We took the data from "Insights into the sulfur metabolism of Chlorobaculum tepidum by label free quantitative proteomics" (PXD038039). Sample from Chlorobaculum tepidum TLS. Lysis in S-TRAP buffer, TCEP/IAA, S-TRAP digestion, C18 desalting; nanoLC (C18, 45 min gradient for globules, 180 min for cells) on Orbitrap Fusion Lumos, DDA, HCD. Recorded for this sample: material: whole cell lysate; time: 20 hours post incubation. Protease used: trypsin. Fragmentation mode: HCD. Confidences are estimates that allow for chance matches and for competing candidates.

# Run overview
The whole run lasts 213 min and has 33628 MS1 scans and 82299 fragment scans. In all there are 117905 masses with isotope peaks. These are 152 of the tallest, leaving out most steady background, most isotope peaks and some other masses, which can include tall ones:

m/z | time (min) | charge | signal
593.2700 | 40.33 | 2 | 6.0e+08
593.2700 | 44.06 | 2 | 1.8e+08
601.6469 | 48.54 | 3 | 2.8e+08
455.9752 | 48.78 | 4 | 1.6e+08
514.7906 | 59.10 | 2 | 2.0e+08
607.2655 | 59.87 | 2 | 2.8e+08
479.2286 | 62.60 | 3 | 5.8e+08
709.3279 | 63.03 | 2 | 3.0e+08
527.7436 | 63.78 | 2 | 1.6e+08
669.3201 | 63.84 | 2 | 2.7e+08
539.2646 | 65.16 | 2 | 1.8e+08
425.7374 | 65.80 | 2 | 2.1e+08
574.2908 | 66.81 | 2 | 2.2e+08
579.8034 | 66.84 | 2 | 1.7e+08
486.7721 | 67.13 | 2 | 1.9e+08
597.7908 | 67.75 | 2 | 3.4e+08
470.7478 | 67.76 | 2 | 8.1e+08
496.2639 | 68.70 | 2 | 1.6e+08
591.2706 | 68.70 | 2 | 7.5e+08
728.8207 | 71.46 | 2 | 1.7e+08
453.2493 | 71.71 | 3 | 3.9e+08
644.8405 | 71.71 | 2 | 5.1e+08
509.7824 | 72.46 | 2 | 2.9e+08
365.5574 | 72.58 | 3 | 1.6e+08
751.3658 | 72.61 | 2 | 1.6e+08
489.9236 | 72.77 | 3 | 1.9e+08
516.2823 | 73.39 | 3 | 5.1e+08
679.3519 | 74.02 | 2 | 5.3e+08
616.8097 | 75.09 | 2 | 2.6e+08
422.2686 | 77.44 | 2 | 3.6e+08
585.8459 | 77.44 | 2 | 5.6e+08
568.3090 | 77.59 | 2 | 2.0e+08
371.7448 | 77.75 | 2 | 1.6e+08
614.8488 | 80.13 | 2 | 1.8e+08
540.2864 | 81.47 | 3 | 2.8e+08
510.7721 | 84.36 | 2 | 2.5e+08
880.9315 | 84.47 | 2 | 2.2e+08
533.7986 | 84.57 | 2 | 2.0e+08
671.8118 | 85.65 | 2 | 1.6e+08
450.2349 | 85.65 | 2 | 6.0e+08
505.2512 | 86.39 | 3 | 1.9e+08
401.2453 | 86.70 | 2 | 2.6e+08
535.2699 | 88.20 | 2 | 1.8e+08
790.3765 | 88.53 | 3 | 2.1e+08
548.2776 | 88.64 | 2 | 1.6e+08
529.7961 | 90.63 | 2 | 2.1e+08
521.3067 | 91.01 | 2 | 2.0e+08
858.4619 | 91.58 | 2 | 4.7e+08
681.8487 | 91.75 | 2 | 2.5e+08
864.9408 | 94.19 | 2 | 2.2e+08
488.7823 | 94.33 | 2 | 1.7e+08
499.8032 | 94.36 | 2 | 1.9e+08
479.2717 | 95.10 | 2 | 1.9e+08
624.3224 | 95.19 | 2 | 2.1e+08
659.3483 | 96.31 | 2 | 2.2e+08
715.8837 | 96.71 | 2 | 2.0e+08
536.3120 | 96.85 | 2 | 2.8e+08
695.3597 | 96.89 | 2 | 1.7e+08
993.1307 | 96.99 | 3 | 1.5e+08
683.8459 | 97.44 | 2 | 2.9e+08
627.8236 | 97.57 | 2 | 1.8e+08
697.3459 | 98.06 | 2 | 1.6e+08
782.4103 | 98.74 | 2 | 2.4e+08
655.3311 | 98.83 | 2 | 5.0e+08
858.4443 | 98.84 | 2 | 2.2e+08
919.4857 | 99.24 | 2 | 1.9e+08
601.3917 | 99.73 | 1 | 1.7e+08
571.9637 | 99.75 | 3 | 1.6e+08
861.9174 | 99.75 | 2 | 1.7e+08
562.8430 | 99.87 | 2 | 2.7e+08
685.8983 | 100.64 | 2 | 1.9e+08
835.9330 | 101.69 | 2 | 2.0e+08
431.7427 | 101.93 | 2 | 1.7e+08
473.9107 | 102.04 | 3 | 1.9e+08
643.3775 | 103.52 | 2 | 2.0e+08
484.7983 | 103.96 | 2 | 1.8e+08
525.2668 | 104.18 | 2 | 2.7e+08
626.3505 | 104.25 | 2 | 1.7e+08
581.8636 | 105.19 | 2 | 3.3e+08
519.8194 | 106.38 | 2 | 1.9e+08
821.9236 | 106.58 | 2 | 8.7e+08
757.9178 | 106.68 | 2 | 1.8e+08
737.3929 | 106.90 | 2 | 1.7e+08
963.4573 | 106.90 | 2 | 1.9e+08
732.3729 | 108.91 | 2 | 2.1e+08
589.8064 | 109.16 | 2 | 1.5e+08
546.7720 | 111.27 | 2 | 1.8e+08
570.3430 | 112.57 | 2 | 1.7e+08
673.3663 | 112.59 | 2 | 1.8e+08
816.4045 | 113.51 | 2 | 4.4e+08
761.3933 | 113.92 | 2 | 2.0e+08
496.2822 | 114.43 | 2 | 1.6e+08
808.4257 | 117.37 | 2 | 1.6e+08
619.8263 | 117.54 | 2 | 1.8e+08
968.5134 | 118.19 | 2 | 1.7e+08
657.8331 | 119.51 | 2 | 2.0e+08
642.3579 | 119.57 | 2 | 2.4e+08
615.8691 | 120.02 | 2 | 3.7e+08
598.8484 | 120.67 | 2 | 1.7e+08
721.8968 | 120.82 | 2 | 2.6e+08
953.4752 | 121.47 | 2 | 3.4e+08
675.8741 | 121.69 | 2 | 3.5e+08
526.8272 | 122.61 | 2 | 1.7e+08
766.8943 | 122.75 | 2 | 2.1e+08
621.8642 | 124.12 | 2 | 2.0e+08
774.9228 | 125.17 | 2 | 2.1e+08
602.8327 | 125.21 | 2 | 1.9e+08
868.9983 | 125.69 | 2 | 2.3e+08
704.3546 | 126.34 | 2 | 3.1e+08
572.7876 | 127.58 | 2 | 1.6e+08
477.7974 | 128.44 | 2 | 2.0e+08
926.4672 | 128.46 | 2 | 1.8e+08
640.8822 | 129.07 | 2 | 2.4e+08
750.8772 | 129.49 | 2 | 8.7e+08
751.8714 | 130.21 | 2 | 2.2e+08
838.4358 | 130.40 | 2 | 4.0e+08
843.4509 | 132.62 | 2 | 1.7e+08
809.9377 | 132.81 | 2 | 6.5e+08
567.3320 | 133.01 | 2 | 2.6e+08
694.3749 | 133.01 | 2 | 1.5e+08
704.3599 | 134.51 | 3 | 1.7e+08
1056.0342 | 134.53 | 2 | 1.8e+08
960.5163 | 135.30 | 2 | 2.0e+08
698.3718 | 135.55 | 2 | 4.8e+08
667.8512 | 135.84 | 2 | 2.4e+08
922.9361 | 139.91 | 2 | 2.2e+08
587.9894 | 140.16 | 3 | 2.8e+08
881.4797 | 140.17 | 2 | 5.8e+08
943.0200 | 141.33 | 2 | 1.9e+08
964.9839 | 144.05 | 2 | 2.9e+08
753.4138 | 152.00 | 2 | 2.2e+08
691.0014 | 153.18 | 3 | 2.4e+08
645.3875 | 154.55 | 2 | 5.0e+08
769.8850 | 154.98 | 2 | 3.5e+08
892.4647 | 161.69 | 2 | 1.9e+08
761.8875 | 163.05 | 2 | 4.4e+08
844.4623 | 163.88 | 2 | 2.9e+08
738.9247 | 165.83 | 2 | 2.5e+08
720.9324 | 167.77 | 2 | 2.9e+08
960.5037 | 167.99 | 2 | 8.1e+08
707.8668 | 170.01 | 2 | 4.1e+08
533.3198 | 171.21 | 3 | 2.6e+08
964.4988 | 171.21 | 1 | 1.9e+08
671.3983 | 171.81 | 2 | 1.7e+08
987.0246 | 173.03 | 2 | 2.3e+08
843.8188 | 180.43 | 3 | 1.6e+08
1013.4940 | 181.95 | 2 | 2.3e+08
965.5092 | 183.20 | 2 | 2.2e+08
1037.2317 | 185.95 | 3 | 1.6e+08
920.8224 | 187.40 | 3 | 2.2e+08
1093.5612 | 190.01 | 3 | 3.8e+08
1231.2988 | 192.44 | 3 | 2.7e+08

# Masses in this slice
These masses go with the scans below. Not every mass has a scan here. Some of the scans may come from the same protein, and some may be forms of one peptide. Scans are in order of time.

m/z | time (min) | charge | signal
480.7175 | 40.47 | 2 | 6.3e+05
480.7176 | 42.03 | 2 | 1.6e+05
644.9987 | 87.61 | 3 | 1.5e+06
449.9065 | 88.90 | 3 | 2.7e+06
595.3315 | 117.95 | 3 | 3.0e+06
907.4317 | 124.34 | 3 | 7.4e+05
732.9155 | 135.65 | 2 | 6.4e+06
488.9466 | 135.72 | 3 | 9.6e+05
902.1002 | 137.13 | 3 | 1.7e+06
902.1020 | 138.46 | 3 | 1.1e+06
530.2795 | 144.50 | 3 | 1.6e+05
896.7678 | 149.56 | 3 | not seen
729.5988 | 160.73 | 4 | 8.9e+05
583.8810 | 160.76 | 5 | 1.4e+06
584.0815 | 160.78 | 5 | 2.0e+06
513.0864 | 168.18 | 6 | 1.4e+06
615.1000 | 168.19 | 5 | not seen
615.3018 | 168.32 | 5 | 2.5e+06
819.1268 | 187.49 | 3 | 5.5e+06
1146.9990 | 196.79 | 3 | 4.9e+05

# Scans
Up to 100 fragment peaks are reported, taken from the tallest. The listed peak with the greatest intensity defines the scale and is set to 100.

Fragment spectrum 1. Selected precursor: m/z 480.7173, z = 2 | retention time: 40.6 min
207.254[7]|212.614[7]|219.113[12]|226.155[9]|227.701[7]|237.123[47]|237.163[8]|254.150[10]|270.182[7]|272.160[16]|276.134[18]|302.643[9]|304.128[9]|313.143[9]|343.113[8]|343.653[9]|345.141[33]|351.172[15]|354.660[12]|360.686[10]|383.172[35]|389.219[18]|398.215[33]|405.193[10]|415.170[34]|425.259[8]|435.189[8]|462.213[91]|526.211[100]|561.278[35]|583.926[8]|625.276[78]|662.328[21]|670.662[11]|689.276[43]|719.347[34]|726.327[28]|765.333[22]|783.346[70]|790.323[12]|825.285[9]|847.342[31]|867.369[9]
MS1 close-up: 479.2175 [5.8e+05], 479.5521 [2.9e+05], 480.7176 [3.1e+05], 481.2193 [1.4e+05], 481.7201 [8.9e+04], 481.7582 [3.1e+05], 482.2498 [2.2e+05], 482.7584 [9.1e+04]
Possible sequences:
- LGTYGM[Oxidation]M[Oxidation]R, 99%
Interpreted peaks: {"526.211": "y4", "462.213": "y4-CH4SO", "625.276": "y5-CH4SO", "783.346": "y7-CH4SO", "689.276": "y5", "415.170": "y7-H2O^2", "345.141": "y5^2", "847.342": "y7", "726.327": "y6-CH4SO", "272.160": "b3", "790.323": "y6", "254.150": "b3-H2O", "405.193": "y3-CH4SO", "313.143": "y5-CH4SO^2"}

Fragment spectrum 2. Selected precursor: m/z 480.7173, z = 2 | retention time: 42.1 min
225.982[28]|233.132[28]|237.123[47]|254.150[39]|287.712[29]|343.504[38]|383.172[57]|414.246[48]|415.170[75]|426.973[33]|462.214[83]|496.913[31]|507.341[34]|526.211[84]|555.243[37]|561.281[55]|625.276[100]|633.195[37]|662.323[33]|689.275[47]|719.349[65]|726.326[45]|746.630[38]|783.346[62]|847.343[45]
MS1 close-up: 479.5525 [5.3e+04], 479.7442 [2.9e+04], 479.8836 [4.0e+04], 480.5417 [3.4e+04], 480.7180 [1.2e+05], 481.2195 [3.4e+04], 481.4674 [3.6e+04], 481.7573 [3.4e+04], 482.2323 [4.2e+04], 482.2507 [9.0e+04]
Same precursor as scan 1, but 2 min later. The peaks in common include scan 1's y4, y5 and y7.
Possible sequences:
- LGTYGM[Oxidation]M[Oxidation]R, 90%
Interpreted peaks: {"625.276": "y5-CH4SO", "526.211": "y4", "462.214": "y4-CH4SO", "415.170": "y7-H2O^2", "783.346": "y7-CH4SO", "689.275": "y5", "726.326": "y6-CH4SO", "847.343": "y7", "254.150": "b3-H2O"}

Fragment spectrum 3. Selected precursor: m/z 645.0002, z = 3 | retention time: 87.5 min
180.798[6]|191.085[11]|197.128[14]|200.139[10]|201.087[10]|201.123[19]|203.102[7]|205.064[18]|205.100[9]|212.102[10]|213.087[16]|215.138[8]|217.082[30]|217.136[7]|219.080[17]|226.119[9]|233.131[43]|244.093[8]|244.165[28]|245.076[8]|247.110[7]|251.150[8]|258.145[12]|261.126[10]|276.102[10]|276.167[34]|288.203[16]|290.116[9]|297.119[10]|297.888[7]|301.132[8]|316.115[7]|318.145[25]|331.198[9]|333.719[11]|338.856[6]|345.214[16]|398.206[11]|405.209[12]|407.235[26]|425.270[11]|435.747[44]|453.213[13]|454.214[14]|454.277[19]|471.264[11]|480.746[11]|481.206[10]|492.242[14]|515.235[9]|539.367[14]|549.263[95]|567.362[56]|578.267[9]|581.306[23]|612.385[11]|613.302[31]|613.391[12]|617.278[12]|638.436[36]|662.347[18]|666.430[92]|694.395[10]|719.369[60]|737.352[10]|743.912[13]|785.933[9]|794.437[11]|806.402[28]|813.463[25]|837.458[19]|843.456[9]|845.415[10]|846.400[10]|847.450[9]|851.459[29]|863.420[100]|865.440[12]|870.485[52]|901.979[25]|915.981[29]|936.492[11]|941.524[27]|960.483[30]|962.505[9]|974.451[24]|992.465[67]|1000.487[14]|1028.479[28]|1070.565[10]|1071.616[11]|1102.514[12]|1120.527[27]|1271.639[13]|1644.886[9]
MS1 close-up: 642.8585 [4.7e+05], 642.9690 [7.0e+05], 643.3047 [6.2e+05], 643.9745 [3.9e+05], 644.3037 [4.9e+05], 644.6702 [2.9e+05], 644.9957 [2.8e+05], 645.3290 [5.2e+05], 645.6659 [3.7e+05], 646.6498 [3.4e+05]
Possible sequences:
- RPTVLVM[Oxidation]GAEGSGLGSETR, 99%
Interpreted peaks: {"863.420": "y9", "549.263": "y5", "666.430": "b6", "992.465": "y10", "719.369": "y7", "567.362": "b5", "870.485": "b8", "435.747": "b8^2", "638.436": "a6", "276.167": "y2", "217.082": "internal-SE", "806.402": "y8", "1120.527": "y12", "941.524": "b9", "407.235": "b7^2", "813.463": "b7", "974.451": "y10-H2O", "454.277": "b4", "201.123": "internal-TV", "205.064": "internal-M[Oxidation]G", "662.347": "y6", "492.242": "y4", "539.367": "a5", "1271.639": "b13", "1102.514": "y12-H2O", "258.145": "internal-SGL", "405.209": "y3", "471.264": "b9^2", "333.719": "b6^2", "201.087": "internal-AE", "846.400": "y9-NH3", "1070.565": "b10", "845.415": "y9-H2O", "276.102": "internal-M[Oxidation]GA", "247.110": "internal-VM[Oxidation]"}

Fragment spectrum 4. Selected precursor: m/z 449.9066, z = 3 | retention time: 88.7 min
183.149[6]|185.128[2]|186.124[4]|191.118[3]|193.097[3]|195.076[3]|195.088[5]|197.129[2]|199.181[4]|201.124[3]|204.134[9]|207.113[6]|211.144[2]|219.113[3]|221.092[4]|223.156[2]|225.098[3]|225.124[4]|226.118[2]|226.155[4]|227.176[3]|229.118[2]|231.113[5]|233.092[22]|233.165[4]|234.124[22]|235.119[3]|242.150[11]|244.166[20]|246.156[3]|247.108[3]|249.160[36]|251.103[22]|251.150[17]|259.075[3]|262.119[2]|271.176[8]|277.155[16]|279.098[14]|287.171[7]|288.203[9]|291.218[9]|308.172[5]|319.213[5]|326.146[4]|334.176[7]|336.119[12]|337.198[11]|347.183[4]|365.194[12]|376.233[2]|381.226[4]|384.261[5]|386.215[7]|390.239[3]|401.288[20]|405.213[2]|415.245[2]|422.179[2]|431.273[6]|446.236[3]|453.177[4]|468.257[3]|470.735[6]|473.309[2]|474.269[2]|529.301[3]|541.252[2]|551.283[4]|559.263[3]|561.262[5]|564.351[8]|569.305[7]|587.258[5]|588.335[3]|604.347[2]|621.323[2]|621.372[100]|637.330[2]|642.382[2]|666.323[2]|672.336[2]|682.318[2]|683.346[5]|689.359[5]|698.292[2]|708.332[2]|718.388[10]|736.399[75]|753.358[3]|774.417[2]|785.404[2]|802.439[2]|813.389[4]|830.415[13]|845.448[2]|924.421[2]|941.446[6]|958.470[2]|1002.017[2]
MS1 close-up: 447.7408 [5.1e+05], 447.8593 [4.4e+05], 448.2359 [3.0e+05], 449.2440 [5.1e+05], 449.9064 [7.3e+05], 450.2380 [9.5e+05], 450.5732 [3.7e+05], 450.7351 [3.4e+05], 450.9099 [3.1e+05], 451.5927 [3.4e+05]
Possible sequences:
- IYLQFNTSHPK, 99%
Interpreted peaks: {"249.160": "a2", "244.166": "y2", "277.155": "b2", "830.415": "y7", "569.305": "y5", "941.446": "y8-NH3", "470.735": "y8-H2O^2", "683.346": "y6", "226.155": "y2-H2O", "381.226": "y3", "813.389": "y7-NH3", "468.257": "y4", "390.239": "b3", "191.118": "y3^2", "958.470": "y8", "666.323": "y6-NH3", "226.118": "y4-NH3^2"}
Another precursor seems to contribute: YDGYLLR (2+), giving b2 279.098, y2 288.203, b3 336.119, y3 401.288, y4 564.351, y5 621.372, y6 736.399

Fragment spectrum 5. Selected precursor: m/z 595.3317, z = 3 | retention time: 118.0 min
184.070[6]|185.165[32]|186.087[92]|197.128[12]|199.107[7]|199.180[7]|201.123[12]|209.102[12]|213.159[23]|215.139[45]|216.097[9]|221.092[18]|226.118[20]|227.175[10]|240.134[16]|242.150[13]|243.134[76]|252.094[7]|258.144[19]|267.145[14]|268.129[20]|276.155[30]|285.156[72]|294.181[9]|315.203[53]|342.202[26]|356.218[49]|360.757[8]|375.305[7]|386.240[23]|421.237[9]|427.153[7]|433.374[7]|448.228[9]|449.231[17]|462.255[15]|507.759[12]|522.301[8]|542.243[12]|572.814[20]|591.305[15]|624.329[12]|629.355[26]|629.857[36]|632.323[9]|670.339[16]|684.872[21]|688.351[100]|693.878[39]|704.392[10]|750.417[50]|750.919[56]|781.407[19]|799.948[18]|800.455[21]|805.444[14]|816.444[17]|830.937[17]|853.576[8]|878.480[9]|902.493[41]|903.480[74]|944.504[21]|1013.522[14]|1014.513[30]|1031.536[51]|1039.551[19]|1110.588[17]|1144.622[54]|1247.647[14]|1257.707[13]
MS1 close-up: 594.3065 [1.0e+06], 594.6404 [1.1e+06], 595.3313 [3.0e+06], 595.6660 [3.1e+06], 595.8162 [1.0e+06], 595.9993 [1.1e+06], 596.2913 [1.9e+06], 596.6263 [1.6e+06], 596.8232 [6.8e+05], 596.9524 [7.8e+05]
Possible sequences:
- NAVIELLQSKPESVEK, 99%
Interpreted peaks: {"688.351": "y6", "186.087": "b2", "243.134": "internal-IE", "903.480": "y8", "285.156": "b3", "750.919": "y13^2 13C", "1144.622": "y10", "1031.536": "y9", "750.417": "y13^2", "356.218": "internal-IEL", "215.139": "internal-IE-CO", "693.878": "y12^2", "629.857": "y11^2 13C", "185.165": "internal-VI-CO", "276.155": "y2", "1014.513": "y9-NH3", "629.355": "y11^2", "342.202": "internal-VIE", "213.159": "internal-VI", "800.455": "y14^2 13C", "684.872": "y12-H2O^2", "572.814": "y10^2", "268.129": "b3-NH3", "258.144": "y2-H2O", "799.948": "y14^2", "816.444": "y7", "670.339": "y6-H2O", "462.255": "y4", "267.145": "b3-H2O", "1013.522": "y9-H2O", "242.150": "internal-LQ", "1257.707": "y11", "542.243": "internal-PESVE", "507.759": "y9-NH3^2", "227.175": "internal-LL", "216.097": "internal-QS", "199.180": "internal-LL-CO"}

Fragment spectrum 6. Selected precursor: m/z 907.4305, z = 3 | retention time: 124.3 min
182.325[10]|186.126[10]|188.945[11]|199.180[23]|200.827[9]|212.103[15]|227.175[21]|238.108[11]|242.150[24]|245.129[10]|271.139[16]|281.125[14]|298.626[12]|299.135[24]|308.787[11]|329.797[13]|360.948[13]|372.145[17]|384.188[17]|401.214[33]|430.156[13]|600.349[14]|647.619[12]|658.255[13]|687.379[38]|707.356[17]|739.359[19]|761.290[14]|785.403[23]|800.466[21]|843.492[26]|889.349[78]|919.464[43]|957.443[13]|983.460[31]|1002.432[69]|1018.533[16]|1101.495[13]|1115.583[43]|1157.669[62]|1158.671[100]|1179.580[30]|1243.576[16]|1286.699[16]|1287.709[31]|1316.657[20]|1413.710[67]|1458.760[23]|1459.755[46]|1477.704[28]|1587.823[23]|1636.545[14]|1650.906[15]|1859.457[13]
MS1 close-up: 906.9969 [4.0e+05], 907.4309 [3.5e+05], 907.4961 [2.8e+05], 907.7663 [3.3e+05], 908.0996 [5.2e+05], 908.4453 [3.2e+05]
Possible sequences:
- HYDPTM[Oxidation]AGIVAAPGGSPVGSFQM[Oxidation]IER, 90%
Interpreted peaks: {"889.349": "b8", "1002.432": "b9", "1413.710": "y14-CH4SO", "1115.583": "y10-CH4SO", "919.464": "y8-CH4SO", "983.460": "y8", "1179.580": "y10", "1477.704": "y14", "242.150": "internal-AGI", "299.135": "internal-PGGS", "1316.657": "y13-CH4SO", "739.359": "y14^2", "707.356": "y14-CH4SO^2", "372.145": "b6-H2O^2", "1243.576": "b12", "1018.533": "y9-CH4SO", "212.103": "internal-PGG", "761.290": "b6", "1101.495": "b10", "298.626": "b5-H2O^2"}

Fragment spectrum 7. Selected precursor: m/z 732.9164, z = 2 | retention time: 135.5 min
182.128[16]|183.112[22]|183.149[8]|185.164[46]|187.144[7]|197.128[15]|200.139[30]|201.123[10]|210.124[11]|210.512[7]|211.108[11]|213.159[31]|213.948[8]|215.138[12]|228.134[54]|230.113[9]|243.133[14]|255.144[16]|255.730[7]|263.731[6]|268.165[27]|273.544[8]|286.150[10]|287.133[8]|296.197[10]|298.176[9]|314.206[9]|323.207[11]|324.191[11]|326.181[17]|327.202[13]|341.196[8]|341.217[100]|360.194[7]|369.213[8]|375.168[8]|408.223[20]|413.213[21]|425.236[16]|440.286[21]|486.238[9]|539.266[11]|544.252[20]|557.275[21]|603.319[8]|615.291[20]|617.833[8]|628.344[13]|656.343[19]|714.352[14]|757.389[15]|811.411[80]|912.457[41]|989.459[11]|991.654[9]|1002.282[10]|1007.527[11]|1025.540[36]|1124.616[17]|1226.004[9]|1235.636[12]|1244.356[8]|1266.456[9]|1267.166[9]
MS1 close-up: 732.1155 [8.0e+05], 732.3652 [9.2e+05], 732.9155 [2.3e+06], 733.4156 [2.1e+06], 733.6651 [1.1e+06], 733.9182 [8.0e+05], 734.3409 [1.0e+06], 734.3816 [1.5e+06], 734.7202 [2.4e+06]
Possible sequences:
- LVQVLTPVAMSAVH, 99%
Interpreted peaks: {"341.217": "b3", "811.411": "y8", "228.134": "internal-VQ", "185.164": "a2", "912.457": "y9", "1025.540": "y10", "213.159": "b2", "200.139": "internal-VQ-CO", "268.165": "internal-PVA", "413.213": "y4", "440.286": "b4", "557.275": "internal-PVAMSA", "615.291": "y6", "544.252": "y5", "326.181": "y3", "1124.616": "y11", "255.144": "y2", "197.128": "internal-PV", "714.352": "y7", "327.202": "internal-VQV", "215.138": "internal-LT", "1235.636": "y12-NH3", "324.191": "b3-NH3", "1007.527": "y10-H2O", "323.207": "b3-H2O", "296.197": "internal-VLT-H2O", "314.206": "internal-VLT", "298.176": "internal-TPV", "486.238": "internal-PVAMS", "369.213": "internal-TPVA", "617.833": "y12-H2O^2", "187.144": "internal-LT-CO"}

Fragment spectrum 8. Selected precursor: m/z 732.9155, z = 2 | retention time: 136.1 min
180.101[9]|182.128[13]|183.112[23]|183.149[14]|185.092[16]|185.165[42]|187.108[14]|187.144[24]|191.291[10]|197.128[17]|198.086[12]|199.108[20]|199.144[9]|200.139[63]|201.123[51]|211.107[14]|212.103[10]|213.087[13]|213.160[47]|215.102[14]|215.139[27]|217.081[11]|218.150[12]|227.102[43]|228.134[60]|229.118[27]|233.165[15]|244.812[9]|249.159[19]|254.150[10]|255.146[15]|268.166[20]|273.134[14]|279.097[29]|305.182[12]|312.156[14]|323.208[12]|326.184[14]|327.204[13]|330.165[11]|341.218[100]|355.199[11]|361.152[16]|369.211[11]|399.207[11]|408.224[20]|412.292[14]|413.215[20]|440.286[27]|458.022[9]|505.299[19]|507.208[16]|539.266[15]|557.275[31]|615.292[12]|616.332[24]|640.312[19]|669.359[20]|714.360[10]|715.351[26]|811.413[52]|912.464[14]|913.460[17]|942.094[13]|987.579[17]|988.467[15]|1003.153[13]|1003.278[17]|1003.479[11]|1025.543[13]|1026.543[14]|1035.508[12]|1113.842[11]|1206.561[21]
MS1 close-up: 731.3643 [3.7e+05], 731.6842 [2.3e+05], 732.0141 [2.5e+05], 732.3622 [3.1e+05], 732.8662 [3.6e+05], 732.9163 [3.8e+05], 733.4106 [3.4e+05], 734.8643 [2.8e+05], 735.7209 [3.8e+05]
Same precursor as scan 7. Shared peaks include that scan's y2, y3, y4, y6, y7, y8, y9 and y10.
Possible sequences:
- LVQVLTPVAMSAVH, 99%
Interpreted peaks: {"341.218": "b3", "811.413": "y8", "213.160": "b2", "185.165": "a2", "557.275": "internal-PVAMSA", "440.286": "b4", "413.215": "y4", "268.166": "internal-PVA", "361.152": "internal-AMSA", "255.146": "y2", "1026.543": "y10 13C", "326.184": "y3", "412.292": "a4", "912.464": "y9", "327.204": "internal-VQV", "1025.543": "y10", "323.208": "b3-H2O", "615.292": "y6", "399.207": "internal-PVAM", "369.211": "internal-TPVA", "714.360": "y7"}

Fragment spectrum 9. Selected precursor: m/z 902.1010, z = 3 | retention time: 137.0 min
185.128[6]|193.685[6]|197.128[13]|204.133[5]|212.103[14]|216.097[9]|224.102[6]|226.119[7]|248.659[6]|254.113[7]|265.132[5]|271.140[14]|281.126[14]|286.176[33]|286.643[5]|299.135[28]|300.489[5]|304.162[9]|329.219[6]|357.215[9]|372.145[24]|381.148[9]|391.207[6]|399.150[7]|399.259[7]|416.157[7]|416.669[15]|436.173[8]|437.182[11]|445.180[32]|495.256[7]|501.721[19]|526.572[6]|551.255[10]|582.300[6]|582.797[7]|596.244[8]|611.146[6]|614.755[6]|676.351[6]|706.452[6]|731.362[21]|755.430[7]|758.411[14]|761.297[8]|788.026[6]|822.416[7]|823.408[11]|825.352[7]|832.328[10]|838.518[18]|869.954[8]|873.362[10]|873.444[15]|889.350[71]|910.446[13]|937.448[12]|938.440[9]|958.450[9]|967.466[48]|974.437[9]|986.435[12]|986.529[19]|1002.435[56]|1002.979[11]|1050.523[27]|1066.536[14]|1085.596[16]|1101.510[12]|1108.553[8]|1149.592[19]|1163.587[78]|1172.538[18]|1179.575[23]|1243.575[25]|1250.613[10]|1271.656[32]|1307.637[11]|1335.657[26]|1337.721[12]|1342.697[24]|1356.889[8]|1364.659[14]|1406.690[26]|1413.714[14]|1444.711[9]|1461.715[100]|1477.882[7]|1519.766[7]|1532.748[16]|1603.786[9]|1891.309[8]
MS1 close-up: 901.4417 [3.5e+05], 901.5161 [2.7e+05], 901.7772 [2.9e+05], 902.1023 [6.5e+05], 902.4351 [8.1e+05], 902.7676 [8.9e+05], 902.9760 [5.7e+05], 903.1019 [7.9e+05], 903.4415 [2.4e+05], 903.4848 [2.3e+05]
Relative to scan 6, the neutral mass is about 15.99 Da lighter. Shared peaks include scan 6's b6, b8, b9, b10 and b12. Shifted by that mass, divided by the ion's charge: scan 6's y8 to 967.466, y10 to 1163.587, y14 to 1461.715, y14^2 to 731.362.
Possible sequences:
- HYDPTM[Oxidation]AGIVAAPGGSPVGSFQMIER, 99%
Interpreted peaks: {"1461.715": "y14", "1163.587": "y10", "889.350": "b8", "1002.435": "b9", "967.466": "y8", "445.180": "b8^2", "299.135": "internal-PGGS", "1243.575": "b12", "372.145": "b6-H2O^2", "1179.575": "b12-CH4SO", "731.362": "y14^2", "501.721": "b9^2", "1172.538": "b11", "1532.748": "y15", "416.669": "b7^2", "212.103": "internal-PGG", "1066.536": "y9", "1364.659": "y13", "910.446": "y7", "197.128": "internal-PV", "1101.510": "b10", "823.408": "y6", "1307.637": "y12", "1250.613": "y11", "832.328": "b7", "551.255": "b10^2", "1603.786": "y16", "938.440": "b9-CH4SO", "304.162": "y2", "381.148": "b6^2", "974.437": "a9", "761.297": "b6", "436.173": "b8-H2O^2", "596.244": "b5-H2O", "495.256": "internal-PGGSPV", "226.119": "internal-APG", "825.352": "b8-CH4SO", "582.797": "y10^2 13C", "416.157": "b3", "582.300": "y10^2", "676.351": "y5"}
Another precursor seems to contribute: TALLAGEVIDTSVM[Oxidation]NVR (2+), giving b3 286.176, b4 399.259, b8 755.430, y7 822.416, y9 1050.523, y10 1149.592, y12 1335.657, y13 1406.690

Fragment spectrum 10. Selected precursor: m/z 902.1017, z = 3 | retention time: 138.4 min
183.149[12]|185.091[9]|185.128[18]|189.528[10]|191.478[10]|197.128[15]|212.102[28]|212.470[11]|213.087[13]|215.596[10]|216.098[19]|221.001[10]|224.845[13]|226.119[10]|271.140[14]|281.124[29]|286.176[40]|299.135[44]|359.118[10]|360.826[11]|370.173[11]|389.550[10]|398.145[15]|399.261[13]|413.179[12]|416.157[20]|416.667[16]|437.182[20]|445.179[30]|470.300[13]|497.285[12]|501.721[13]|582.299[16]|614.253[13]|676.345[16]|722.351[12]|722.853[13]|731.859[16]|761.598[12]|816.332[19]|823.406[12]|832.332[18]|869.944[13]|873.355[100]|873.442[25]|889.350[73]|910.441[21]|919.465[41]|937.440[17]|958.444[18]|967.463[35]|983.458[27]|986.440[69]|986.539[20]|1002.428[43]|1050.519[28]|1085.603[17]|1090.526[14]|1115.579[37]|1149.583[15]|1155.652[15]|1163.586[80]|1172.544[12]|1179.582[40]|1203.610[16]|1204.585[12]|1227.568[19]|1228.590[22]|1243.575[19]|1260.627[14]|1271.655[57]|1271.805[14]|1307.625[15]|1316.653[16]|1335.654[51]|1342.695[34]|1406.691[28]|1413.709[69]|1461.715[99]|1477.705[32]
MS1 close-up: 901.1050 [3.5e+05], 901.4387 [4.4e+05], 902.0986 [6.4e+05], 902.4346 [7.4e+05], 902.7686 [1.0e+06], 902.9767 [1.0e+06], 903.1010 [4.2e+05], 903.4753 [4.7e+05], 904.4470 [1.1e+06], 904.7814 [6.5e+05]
Same precursor as scan 9. The peaks in common include scan 9's y5, y6, y7, y8, y10, y10^2, y12 and y14.
Possible sequences:
- HYDPTM[Oxidation]AGIVAAPGGSPVGSFQMIER, 99%
Interpreted peaks: {"1461.715": "y14", "1163.586": "y10", "889.350": "b8", "299.135": "internal-PGGS", "1002.428": "b9", "1179.582": "b12-CH4SO", "967.463": "y8", "1477.705": "b16-CH4SO", "445.179": "b8^2", "212.102": "internal-PGG", "910.441": "y7", "416.157": "b3", "1243.575": "b12", "832.332": "b7", "582.299": "y10^2", "416.667": "b7^2", "676.345": "y5", "1307.625": "y12", "398.145": "b3-H2O", "614.253": "b5", "501.721": "b9^2", "722.853": "y14-NH3^2", "823.406": "y6", "722.351": "y14-H2O^2", "1172.544": "b11", "226.119": "internal-APG"}
Another precursor seems to contribute: TALLAGEVIDTSVM[Oxidation]NVR (2+), giving b3 286.176, b4 399.261, b5 470.300, y8 937.440, y9 1050.519, y12 1335.654, y13 1406.691

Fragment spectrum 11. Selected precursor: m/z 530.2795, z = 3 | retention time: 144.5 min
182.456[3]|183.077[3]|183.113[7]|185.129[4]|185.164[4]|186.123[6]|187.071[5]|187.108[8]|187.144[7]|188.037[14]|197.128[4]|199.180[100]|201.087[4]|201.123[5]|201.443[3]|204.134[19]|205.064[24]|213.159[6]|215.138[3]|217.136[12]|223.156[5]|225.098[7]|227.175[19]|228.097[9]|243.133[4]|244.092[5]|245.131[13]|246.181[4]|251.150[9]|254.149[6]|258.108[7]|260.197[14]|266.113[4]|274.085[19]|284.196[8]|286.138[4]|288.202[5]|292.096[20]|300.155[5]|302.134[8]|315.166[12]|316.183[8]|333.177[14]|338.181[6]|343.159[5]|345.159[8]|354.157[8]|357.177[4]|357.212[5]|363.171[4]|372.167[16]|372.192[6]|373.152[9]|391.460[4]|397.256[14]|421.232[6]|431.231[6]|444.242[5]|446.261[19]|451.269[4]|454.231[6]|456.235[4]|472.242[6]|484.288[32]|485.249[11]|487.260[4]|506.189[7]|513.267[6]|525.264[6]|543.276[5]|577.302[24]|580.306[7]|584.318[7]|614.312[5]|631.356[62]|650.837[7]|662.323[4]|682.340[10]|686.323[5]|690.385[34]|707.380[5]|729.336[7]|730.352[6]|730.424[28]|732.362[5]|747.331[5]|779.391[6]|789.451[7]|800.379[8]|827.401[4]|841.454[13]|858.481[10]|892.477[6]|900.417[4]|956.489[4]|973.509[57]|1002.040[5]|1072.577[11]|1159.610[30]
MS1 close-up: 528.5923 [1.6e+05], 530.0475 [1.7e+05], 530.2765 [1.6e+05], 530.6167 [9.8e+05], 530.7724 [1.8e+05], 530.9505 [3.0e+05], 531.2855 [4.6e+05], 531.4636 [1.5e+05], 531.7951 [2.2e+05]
Possible sequences:
- TAEAVAADAVIMIEGK, 99%
Interpreted peaks: {"690.385": "y6", "577.302": "y5", "204.134": "y2", "446.261": "y4", "333.177": "y3", "315.166": "y3-H2O", "302.134": "b3", "800.379": "b9", "187.108": "y2-NH3", "789.451": "y7", "729.336": "b8", "525.264": "b6-H2O", "454.231": "b5-H2O", "472.242": "b5", "186.123": "y2-H2O", "444.242": "a5", "543.276": "b6", "614.312": "b7"}
Another precursor seems to contribute: LIGM[Oxidation]SVDQVFSHIK (3+), giving b2 227.175, y2 260.197, b3 284.196, y3 397.256, b4 431.231, y4 484.288, y5 631.356, y6 730.424, b7 732.362, y7 858.481, y8 973.509, y9 1072.577, y10 1159.610

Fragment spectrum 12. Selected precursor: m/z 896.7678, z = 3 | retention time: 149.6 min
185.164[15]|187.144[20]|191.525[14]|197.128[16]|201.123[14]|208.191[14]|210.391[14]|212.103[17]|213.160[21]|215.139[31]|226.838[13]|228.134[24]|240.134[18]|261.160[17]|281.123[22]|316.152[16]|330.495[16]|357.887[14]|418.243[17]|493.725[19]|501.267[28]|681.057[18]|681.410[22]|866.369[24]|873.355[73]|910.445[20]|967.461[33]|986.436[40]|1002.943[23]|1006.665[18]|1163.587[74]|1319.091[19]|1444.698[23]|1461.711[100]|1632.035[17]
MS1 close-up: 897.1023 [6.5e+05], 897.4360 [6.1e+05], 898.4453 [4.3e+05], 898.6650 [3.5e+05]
Compared with scan 9, this peptide measures about 16.00 Da lighter. Shared peaks include scan 9's y7, y8, y10 and y14. Moved by the same mass, divided by the ion's charge: that scan's b8 to 873.355, b9 to 986.436, b9^2 to 493.725.
Possible sequences:
- HYDPTMAGIVAAPGGSPVGSFQMIER, 60%
- other, 40%
Interpreted peaks: {"1461.711": "y14", "1163.587": "y10", "873.355": "b8", "986.436": "b9", "967.461": "y8", "1444.698": "y14-NH3", "213.160": "internal-IV", "910.445": "y7", "493.725": "b9^2", "240.134": "internal-AAP", "212.103": "internal-PGG", "197.128": "internal-PV", "185.164": "internal-IV-CO"}

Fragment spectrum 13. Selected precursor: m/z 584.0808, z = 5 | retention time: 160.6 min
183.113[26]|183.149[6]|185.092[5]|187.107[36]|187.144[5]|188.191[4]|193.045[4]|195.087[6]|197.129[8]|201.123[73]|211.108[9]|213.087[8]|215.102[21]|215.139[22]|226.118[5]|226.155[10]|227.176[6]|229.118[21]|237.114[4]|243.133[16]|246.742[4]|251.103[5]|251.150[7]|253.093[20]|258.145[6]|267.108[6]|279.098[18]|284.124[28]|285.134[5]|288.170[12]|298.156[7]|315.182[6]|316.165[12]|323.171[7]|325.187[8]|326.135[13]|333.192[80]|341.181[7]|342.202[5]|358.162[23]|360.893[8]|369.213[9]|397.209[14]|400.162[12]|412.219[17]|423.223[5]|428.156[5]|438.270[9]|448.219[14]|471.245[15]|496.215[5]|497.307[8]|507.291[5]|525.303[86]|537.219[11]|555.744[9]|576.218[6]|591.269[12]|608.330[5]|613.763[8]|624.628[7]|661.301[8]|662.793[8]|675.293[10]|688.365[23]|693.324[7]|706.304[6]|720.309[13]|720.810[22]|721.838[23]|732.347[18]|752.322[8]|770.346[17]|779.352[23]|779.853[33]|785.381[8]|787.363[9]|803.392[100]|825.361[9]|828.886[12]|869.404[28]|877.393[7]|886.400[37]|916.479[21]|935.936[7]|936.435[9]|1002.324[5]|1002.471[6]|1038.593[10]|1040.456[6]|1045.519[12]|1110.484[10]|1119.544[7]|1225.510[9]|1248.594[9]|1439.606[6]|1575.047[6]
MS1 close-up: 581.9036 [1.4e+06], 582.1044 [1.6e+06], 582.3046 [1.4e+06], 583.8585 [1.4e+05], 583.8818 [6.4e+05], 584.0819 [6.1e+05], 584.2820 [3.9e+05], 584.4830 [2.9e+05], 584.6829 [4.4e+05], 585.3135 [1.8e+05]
Possible sequences:
- KPDALYDLEVDVDGHEHIHFHDWK selected as M+1, 99%
Interpreted peaks: {"803.392": "b7", "525.303": "b5", "333.192": "y2", "201.123": "internal-DL-CO", "886.400": "y14^2", "187.107": "internal-VD-CO", "779.853": "y12^2 13C", "869.404": "y6", "284.124": "internal-PDA", "358.162": "y5-NH3^2", "688.365": "b6", "721.838": "y11^2", "779.352": "y12^2", "215.139": "internal-LE-CO", "229.118": "internal-DL", "215.102": "internal-VD", "916.479": "b8", "253.093": "internal-HD", "732.347": "y5", "279.098": "internal-YD", "412.219": "b4", "770.346": "y12-H2O^2", "243.133": "internal-LE", "397.209": "internal-PDAL", "448.219": "y3", "316.165": "y2-NH3", "400.162": "internal-FHD", "828.886": "y13^2", "1045.519": "b9", "591.269": "y14^3", "537.219": "internal-HFHD", "226.155": "b2", "936.435": "y15^2 13C", "1248.594": "y9", "497.307": "a5", "785.381": "b7-H2O", "213.087": "internal-PD", "1119.544": "y8", "935.936": "y15^2", "877.393": "y14-H2O^2", "693.324": "y10^2", "341.181": "b3", "323.171": "b3-H2O", "251.150": "internal-HI", "267.108": "internal-HE", "315.182": "y2-H2O", "195.087": "internal-GH", "342.202": "internal-LEV", "507.291": "b5-H2O", "185.092": "internal-PD-CO", "251.103": "internal-YD-CO", "285.134": "internal-HF"}

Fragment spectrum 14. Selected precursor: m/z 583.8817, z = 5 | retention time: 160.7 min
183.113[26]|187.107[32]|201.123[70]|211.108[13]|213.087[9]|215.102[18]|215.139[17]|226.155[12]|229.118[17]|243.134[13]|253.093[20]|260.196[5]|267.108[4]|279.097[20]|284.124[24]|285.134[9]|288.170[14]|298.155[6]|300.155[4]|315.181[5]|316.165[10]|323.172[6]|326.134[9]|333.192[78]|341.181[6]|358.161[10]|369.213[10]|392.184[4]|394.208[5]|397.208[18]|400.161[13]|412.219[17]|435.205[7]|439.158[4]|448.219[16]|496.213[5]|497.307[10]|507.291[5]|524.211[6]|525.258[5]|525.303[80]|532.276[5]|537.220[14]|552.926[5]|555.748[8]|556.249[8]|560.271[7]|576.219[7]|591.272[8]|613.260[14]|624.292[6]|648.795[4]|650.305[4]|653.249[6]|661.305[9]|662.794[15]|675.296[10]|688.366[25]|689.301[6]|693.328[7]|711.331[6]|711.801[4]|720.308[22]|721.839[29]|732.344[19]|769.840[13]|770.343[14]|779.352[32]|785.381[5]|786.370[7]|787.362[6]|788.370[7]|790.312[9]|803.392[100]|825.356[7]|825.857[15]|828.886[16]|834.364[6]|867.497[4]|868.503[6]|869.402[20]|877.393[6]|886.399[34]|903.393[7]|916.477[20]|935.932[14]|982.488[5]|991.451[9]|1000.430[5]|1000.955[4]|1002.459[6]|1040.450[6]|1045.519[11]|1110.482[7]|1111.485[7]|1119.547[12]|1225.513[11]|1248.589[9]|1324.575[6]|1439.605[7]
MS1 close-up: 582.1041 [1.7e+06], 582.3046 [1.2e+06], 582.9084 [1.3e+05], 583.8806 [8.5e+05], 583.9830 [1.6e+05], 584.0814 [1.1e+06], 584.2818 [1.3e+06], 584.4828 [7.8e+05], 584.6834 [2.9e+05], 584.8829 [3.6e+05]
Possible sequences:
- KPDALYDLEVDVDGHEHIHFHDWK, 99%
Interpreted peaks: {"803.392": "b7", "525.303": "b5", "333.192": "y2", "201.123": "internal-DL-CO", "886.399": "y14^2", "187.107": "internal-VD-CO", "779.352": "y12^2", "721.839": "y11^2", "688.366": "b6", "284.124": "internal-PDA", "253.093": "internal-HD", "869.402": "y6", "916.477": "b8", "279.097": "internal-YD", "732.344": "y5", "215.102": "internal-VD", "397.208": "internal-PDAL", "229.118": "internal-DL", "412.219": "b4", "215.139": "internal-LE-CO", "828.886": "y13^2", "448.219": "y3", "935.932": "y15^2", "770.343": "y12-H2O^2", "537.220": "internal-HFHD", "400.161": "internal-FHD", "243.134": "internal-LE", "1119.547": "y8", "226.155": "b2", "1045.519": "b9", "675.296": "internal-PDALYD", "316.165": "y2-NH3", "358.161": "y5-NH3^2", "497.307": "a5", "991.451": "y16-H2O^2", "1248.589": "y9", "213.087": "internal-PD", "285.134": "internal-HF", "591.272": "y14^3", "786.370": "b7-NH3", "560.271": "internal-PDALY", "693.328": "y10^2", "435.205": "y6^2", "624.292": "y15^3", "877.393": "y14-H2O^2", "341.181": "b3", "323.172": "b3-H2O", "507.291": "b5-H2O", "315.181": "y2-H2O", "552.926": "y13^3", "394.208": "b4-H2O", "785.381": "b7-H2O", "982.488": "y7", "300.155": "internal-DAL", "439.158": "internal-DGHE", "267.108": "internal-HE", "392.184": "internal-LYD"}

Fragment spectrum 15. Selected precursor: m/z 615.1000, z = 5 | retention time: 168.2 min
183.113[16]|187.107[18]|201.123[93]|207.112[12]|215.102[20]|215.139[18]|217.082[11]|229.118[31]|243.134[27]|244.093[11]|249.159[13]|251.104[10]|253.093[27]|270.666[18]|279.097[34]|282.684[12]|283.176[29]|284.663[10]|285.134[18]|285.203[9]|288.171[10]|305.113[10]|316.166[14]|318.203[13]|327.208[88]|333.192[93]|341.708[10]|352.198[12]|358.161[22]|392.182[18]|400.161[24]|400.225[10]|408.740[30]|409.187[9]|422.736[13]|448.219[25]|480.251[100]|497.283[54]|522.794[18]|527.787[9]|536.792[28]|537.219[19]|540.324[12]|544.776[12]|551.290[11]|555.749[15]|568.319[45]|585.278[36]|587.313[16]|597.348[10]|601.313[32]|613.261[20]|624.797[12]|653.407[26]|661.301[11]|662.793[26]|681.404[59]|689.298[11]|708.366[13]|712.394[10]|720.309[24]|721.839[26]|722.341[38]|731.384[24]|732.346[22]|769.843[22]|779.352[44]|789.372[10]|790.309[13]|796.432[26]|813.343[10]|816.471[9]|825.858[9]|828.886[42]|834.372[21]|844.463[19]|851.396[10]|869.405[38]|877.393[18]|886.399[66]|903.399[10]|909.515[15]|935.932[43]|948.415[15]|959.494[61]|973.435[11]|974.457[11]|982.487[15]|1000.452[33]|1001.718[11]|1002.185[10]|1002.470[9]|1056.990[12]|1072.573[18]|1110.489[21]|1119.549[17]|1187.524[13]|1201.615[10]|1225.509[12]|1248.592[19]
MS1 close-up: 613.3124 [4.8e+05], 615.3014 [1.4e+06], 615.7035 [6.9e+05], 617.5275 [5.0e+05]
Relative to scan 14, this peptide measures about 156.09 Da heavier. Shared peaks include scan 14's y7, y8, y9, y11^2, y12^2, y13^2, y14^2 and y15^2. Moved by the same mass: that scan's b3 to 497.283 (b4 here), b4 to 568.319 (b5 here), b5 to 681.404 (b6 here), b6 to 844.463 (b7 here), b7 to 959.494 (b8 here).
Possible sequences:
- RKPDALYDLEVDVDGHEHIHFHDWK, 99%
Interpreted peaks: {"480.251": "b8^2", "333.192": "y2", "201.123": "internal-DL-CO", "886.399": "y14^2", "959.494": "b8", "681.404": "b6", "497.283": "b4", "568.319": "b5", "779.352": "y12^2", "935.932": "y15^2", "828.886": "y13^2", "869.405": "y6", "722.341": "y11^2 13C", "585.278": "y4", "279.097": "internal-YD", "1000.452": "y16^2", "601.313": "b10^2", "229.118": "internal-DL", "536.792": "b9^2", "253.093": "internal-HD", "243.134": "internal-LE", "721.839": "y11^2", "653.407": "a6", "448.219": "y3", "400.161": "internal-FHD", "358.161": "y5-NH3^2", "732.346": "y5", "215.102": "internal-VD", "1248.592": "y9", "844.463": "b7", "537.219": "internal-HFHD", "215.139": "internal-LE-CO", "1072.573": "b9", "285.134": "internal-HF", "877.393": "y14-H2O^2", "392.182": "internal-LYD", "187.107": "internal-VD-CO", "1119.549": "y8", "982.487": "y7", "316.166": "y2-NH3", "422.736": "b7^2", "708.366": "b12^2", "1187.524": "y19-NH3^2", "624.797": "y9^2", "540.324": "a5", "1056.990": "y17^2", "551.290": "b5-NH3", "251.104": "internal-YD-CO", "1201.615": "b10", "851.396": "y6-H2O", "284.663": "b5^2", "285.203": "b2", "527.787": "b9-H2O^2", "816.471": "a7"}

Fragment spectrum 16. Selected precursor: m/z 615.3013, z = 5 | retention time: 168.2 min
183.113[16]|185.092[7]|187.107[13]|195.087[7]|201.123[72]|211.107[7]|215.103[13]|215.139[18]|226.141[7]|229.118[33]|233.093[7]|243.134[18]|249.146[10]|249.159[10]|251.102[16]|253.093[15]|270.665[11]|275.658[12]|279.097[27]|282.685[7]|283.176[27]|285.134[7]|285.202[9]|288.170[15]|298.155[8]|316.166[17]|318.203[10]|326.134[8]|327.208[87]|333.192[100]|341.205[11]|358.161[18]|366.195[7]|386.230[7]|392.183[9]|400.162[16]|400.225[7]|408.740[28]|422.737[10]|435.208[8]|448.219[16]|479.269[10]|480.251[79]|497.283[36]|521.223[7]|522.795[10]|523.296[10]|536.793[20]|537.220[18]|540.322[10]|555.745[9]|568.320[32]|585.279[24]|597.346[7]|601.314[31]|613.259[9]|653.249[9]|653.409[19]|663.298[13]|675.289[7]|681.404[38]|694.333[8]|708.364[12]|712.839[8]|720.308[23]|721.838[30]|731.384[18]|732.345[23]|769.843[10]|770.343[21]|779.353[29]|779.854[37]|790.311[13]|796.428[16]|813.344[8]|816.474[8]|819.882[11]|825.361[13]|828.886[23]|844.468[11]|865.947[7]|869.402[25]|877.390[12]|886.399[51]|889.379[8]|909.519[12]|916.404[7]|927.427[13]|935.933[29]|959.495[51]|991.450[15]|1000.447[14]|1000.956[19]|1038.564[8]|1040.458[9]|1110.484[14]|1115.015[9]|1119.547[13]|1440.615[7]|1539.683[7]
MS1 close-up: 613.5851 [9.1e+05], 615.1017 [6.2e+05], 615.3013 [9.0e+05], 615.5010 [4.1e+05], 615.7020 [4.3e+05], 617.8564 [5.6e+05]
Possible sequences:
- RKPDALYDLEVDVDGHEHIHFHDWK selected as M+1, 99%
Interpreted peaks: {"333.192": "y2", "480.251": "b8^2", "201.123": "internal-DL-CO", "886.399": "y14^2", "959.495": "b8", "681.404": "b6", "779.854": "y12^2 13C", "497.283": "b4", "229.118": "internal-DL", "568.320": "b5", "601.314": "b10^2", "721.838": "y11^2", "935.933": "y15^2", "779.353": "y12^2", "279.097": "internal-YD", "869.402": "y6", "585.279": "y4", "828.886": "y13^2", "732.345": "y5", "770.343": "y12-H2O^2", "536.793": "b9^2", "653.409": "a6", "1000.956": "y16^2 13C", "215.139": "internal-LE-CO", "243.134": "internal-LE", "358.161": "y5-NH3^2", "537.220": "internal-HFHD", "316.166": "y2-NH3", "251.102": "internal-YD-CO", "448.219": "y3", "400.162": "internal-FHD", "253.093": "internal-HD", "991.450": "y16-H2O^2", "1000.447": "y16^2", "1119.547": "y8", "927.427": "y15-NH3^2", "215.103": "internal-VD", "187.107": "internal-VD-CO", "877.390": "y14-H2O^2", "708.364": "b12^2", "275.658": "b5-H2O^2", "341.205": "b6^2", "819.882": "y13-H2O^2", "844.468": "b7", "540.322": "a5", "249.146": "b4^2", "422.737": "b7^2", "479.269": "b4-H2O", "285.202": "b2", "392.183": "internal-LYD", "435.208": "y6^2", "816.474": "a7", "712.839": "y11-H2O^2", "521.223": "internal-YDLE", "1539.683": "y12-H2O", "285.134": "internal-HF", "195.087": "internal-GH"}

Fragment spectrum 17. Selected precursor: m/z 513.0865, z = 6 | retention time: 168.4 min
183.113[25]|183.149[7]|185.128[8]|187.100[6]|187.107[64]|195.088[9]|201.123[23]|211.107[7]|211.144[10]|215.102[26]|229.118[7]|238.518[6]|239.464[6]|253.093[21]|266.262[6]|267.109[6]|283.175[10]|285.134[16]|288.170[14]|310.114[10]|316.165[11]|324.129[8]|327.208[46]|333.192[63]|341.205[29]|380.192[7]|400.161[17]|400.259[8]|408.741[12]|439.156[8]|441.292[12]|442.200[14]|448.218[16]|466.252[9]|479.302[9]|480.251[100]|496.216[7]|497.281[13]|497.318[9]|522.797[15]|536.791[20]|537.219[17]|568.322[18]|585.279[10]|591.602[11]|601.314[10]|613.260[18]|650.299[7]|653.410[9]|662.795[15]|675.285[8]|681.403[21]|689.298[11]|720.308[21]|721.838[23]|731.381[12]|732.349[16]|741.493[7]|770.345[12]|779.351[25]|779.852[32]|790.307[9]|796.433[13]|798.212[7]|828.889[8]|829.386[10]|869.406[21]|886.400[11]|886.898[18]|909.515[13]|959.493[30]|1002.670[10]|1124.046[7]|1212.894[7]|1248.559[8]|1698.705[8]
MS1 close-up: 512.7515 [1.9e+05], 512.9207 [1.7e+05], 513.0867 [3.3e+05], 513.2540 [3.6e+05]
Possible sequences:
- RKPDALYDLEVDVDGHEHIHFHDWK selected as M+2, 99%
Interpreted peaks: {"480.251": "b8^2", "333.192": "y2", "779.852": "y12^2 13C", "959.493": "b8", "341.205": "b6^2", "779.351": "y12^2", "721.838": "y11^2", "869.406": "y6", "681.403": "b6", "536.791": "b9^2", "568.322": "b5", "886.898": "y14^2 13C", "400.161": "internal-FHD", "537.219": "internal-HFHD", "732.349": "y5", "448.218": "y3", "497.281": "b4", "770.345": "y12-H2O^2", "886.400": "y14^2", "316.165": "y2-NH3", "310.114": "internal-DGH", "601.314": "b10^2", "829.386": "y13^2 13C", "585.279": "y4", "653.410": "a6", "324.129": "internal-GHE", "828.889": "y13^2", "439.156": "internal-DGHE", "380.192": "internal-EHI"}

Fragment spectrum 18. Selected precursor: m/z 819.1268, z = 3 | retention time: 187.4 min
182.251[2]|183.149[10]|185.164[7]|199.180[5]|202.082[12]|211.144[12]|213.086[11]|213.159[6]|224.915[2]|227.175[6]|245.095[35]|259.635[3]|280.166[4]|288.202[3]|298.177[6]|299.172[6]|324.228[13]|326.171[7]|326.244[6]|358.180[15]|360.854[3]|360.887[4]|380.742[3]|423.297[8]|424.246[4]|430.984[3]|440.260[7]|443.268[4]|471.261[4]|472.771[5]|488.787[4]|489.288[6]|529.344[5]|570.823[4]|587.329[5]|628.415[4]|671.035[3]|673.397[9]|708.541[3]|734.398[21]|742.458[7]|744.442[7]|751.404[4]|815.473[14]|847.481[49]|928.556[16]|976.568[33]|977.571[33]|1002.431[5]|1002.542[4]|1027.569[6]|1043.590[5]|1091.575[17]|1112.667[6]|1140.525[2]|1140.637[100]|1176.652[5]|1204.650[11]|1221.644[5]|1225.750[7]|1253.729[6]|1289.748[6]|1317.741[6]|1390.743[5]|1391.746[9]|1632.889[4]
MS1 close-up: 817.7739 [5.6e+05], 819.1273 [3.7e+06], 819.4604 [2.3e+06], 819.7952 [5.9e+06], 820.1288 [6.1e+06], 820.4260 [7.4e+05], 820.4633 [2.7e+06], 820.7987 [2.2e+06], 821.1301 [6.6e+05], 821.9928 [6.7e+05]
Possible sequences:
- NSSPLLVILQGLEDPHNVGAIIR, 90%
Interpreted peaks: {"977.571": "y9 13C", "976.568": "y9", "202.082": "b2", "742.458": "y7", "440.260": "y8^2", "529.344": "y5", "1390.743": "y13", "488.787": "y9^2", "628.415": "y6", "288.202": "y2"}
Another precursor seems to contribute: RVSPFFIPM[Oxidation]LIPDIAAGQISIR (3+), giving b5 587.329, y6 673.397, b6 734.398, y8 815.473, b7 847.481, y9 928.556, b9 1091.575, y11 1140.637, b10 1204.650, b11 1317.741

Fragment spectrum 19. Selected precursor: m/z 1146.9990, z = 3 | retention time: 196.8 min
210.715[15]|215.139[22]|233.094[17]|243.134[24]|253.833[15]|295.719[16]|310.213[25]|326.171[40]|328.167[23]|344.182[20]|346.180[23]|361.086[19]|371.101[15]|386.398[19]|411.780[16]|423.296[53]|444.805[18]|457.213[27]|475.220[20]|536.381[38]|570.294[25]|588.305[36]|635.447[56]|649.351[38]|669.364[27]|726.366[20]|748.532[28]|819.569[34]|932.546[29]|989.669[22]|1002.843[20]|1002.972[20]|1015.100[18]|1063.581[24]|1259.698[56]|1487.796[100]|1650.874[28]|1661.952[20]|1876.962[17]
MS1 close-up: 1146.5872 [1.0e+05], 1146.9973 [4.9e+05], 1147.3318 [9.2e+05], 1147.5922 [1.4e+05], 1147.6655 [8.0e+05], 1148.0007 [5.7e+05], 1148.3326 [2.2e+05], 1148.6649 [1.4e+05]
Possible sequences:
- ELTMLVPLVIIVIALGIYPMPVMGLITTSVNK, 90%
Interpreted peaks: {"1487.796": "y14", "635.447": "internal-PLVIIV", "1259.698": "y12", "423.296": "internal-LVPL", "326.171": "b3-H2O", "649.351": "y6", "536.381": "internal-PLVII", "588.305": "b5", "932.546": "y9", "457.213": "b4-H2O", "669.364": "b6-H2O", "310.213": "internal-LVP", "570.294": "b5-H2O", "1063.581": "y10", "243.134": "b2", "328.167": "internal-MPV", "346.180": "internal-LTM", "215.139": "a2", "344.182": "b3", "475.220": "b4", "233.094": "internal-TM"}

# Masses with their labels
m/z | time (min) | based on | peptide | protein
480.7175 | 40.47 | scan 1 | LGTYGM[Oxidation]M[Oxidation]R | ndhD
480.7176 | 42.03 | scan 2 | LGTYGM[Oxidation]M[Oxidation]R | ndhD
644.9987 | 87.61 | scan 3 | RPTVLVM[Oxidation]GAEGSGLGSETR | SpoU rRNA methylase family protein (Q8KC03)
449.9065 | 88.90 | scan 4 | IYLQFNTSHPK | SpoU rRNA methylase family protein (Q8KC03)
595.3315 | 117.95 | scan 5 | NAVIELLQSKPESVEK | SpoU rRNA methylase family protein (Q8KC03)
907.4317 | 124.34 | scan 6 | HYDPTM[Oxidation]AGIVAAPGGSPVGSFQM[Oxidation]IER | ndhD
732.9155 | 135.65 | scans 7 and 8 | LVQVLTPVAMSAVH | ndhD
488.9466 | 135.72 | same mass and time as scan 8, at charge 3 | LVQVLTPVAMSAVH | ndhD
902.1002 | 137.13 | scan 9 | HYDPTM[Oxidation]AGIVAAPGGSPVGSFQMIER | ndhD
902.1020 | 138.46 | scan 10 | HYDPTM[Oxidation]AGIVAAPGGSPVGSFQMIER | ndhD
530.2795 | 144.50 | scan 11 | TAEAVAADAVIMIEGK | SpoU rRNA methylase family protein (Q8KC03)
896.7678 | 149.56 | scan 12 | HYDPTMAGIVAAPGGSPVGSFQMIER (uncertain) | ndhD, if the peptide is right
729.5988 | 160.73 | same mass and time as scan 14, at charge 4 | KPDALYDLEVDVDGHEHIHFHDWK | ndhD
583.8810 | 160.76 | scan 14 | KPDALYDLEVDVDGHEHIHFHDWK | ndhD
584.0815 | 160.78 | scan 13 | KPDALYDLEVDVDGHEHIHFHDWK selected as M+1 | ndhD
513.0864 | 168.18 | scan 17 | RKPDALYDLEVDVDGHEHIHFHDWK selected as M+2 | ndhD
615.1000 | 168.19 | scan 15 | RKPDALYDLEVDVDGHEHIHFHDWK | ndhD
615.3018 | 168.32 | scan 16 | RKPDALYDLEVDVDGHEHIHFHDWK selected as M+1 | ndhD
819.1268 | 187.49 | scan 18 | NSSPLLVILQGLEDPHNVGAIIR | SpoU rRNA methylase family protein (Q8KC03)
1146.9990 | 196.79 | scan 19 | ELTMLVPLVIIVIALGIYPMPVMGLITTSVNK | ndhD

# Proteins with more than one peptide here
- Scans 1, 2, 6, 7, 8, 9, 10, 13, 14, 15, 16, 17 and 19: 6 peptides of NADH dehydrogenase I, subunit 4 (ndhD, Q8KEB4). These scans cover residues 48-73, 283-290, 467-491 and 500-545 of its 545 residues. Scan 12 may belong here too.
- Scans 3, 4, 5, 11 and 18: 5 peptides of SpoU rRNA methylase family protein (CT1627, Q8KC03). These scans cover residues 23-49, 105-143 and 202-220 of its 257 residues.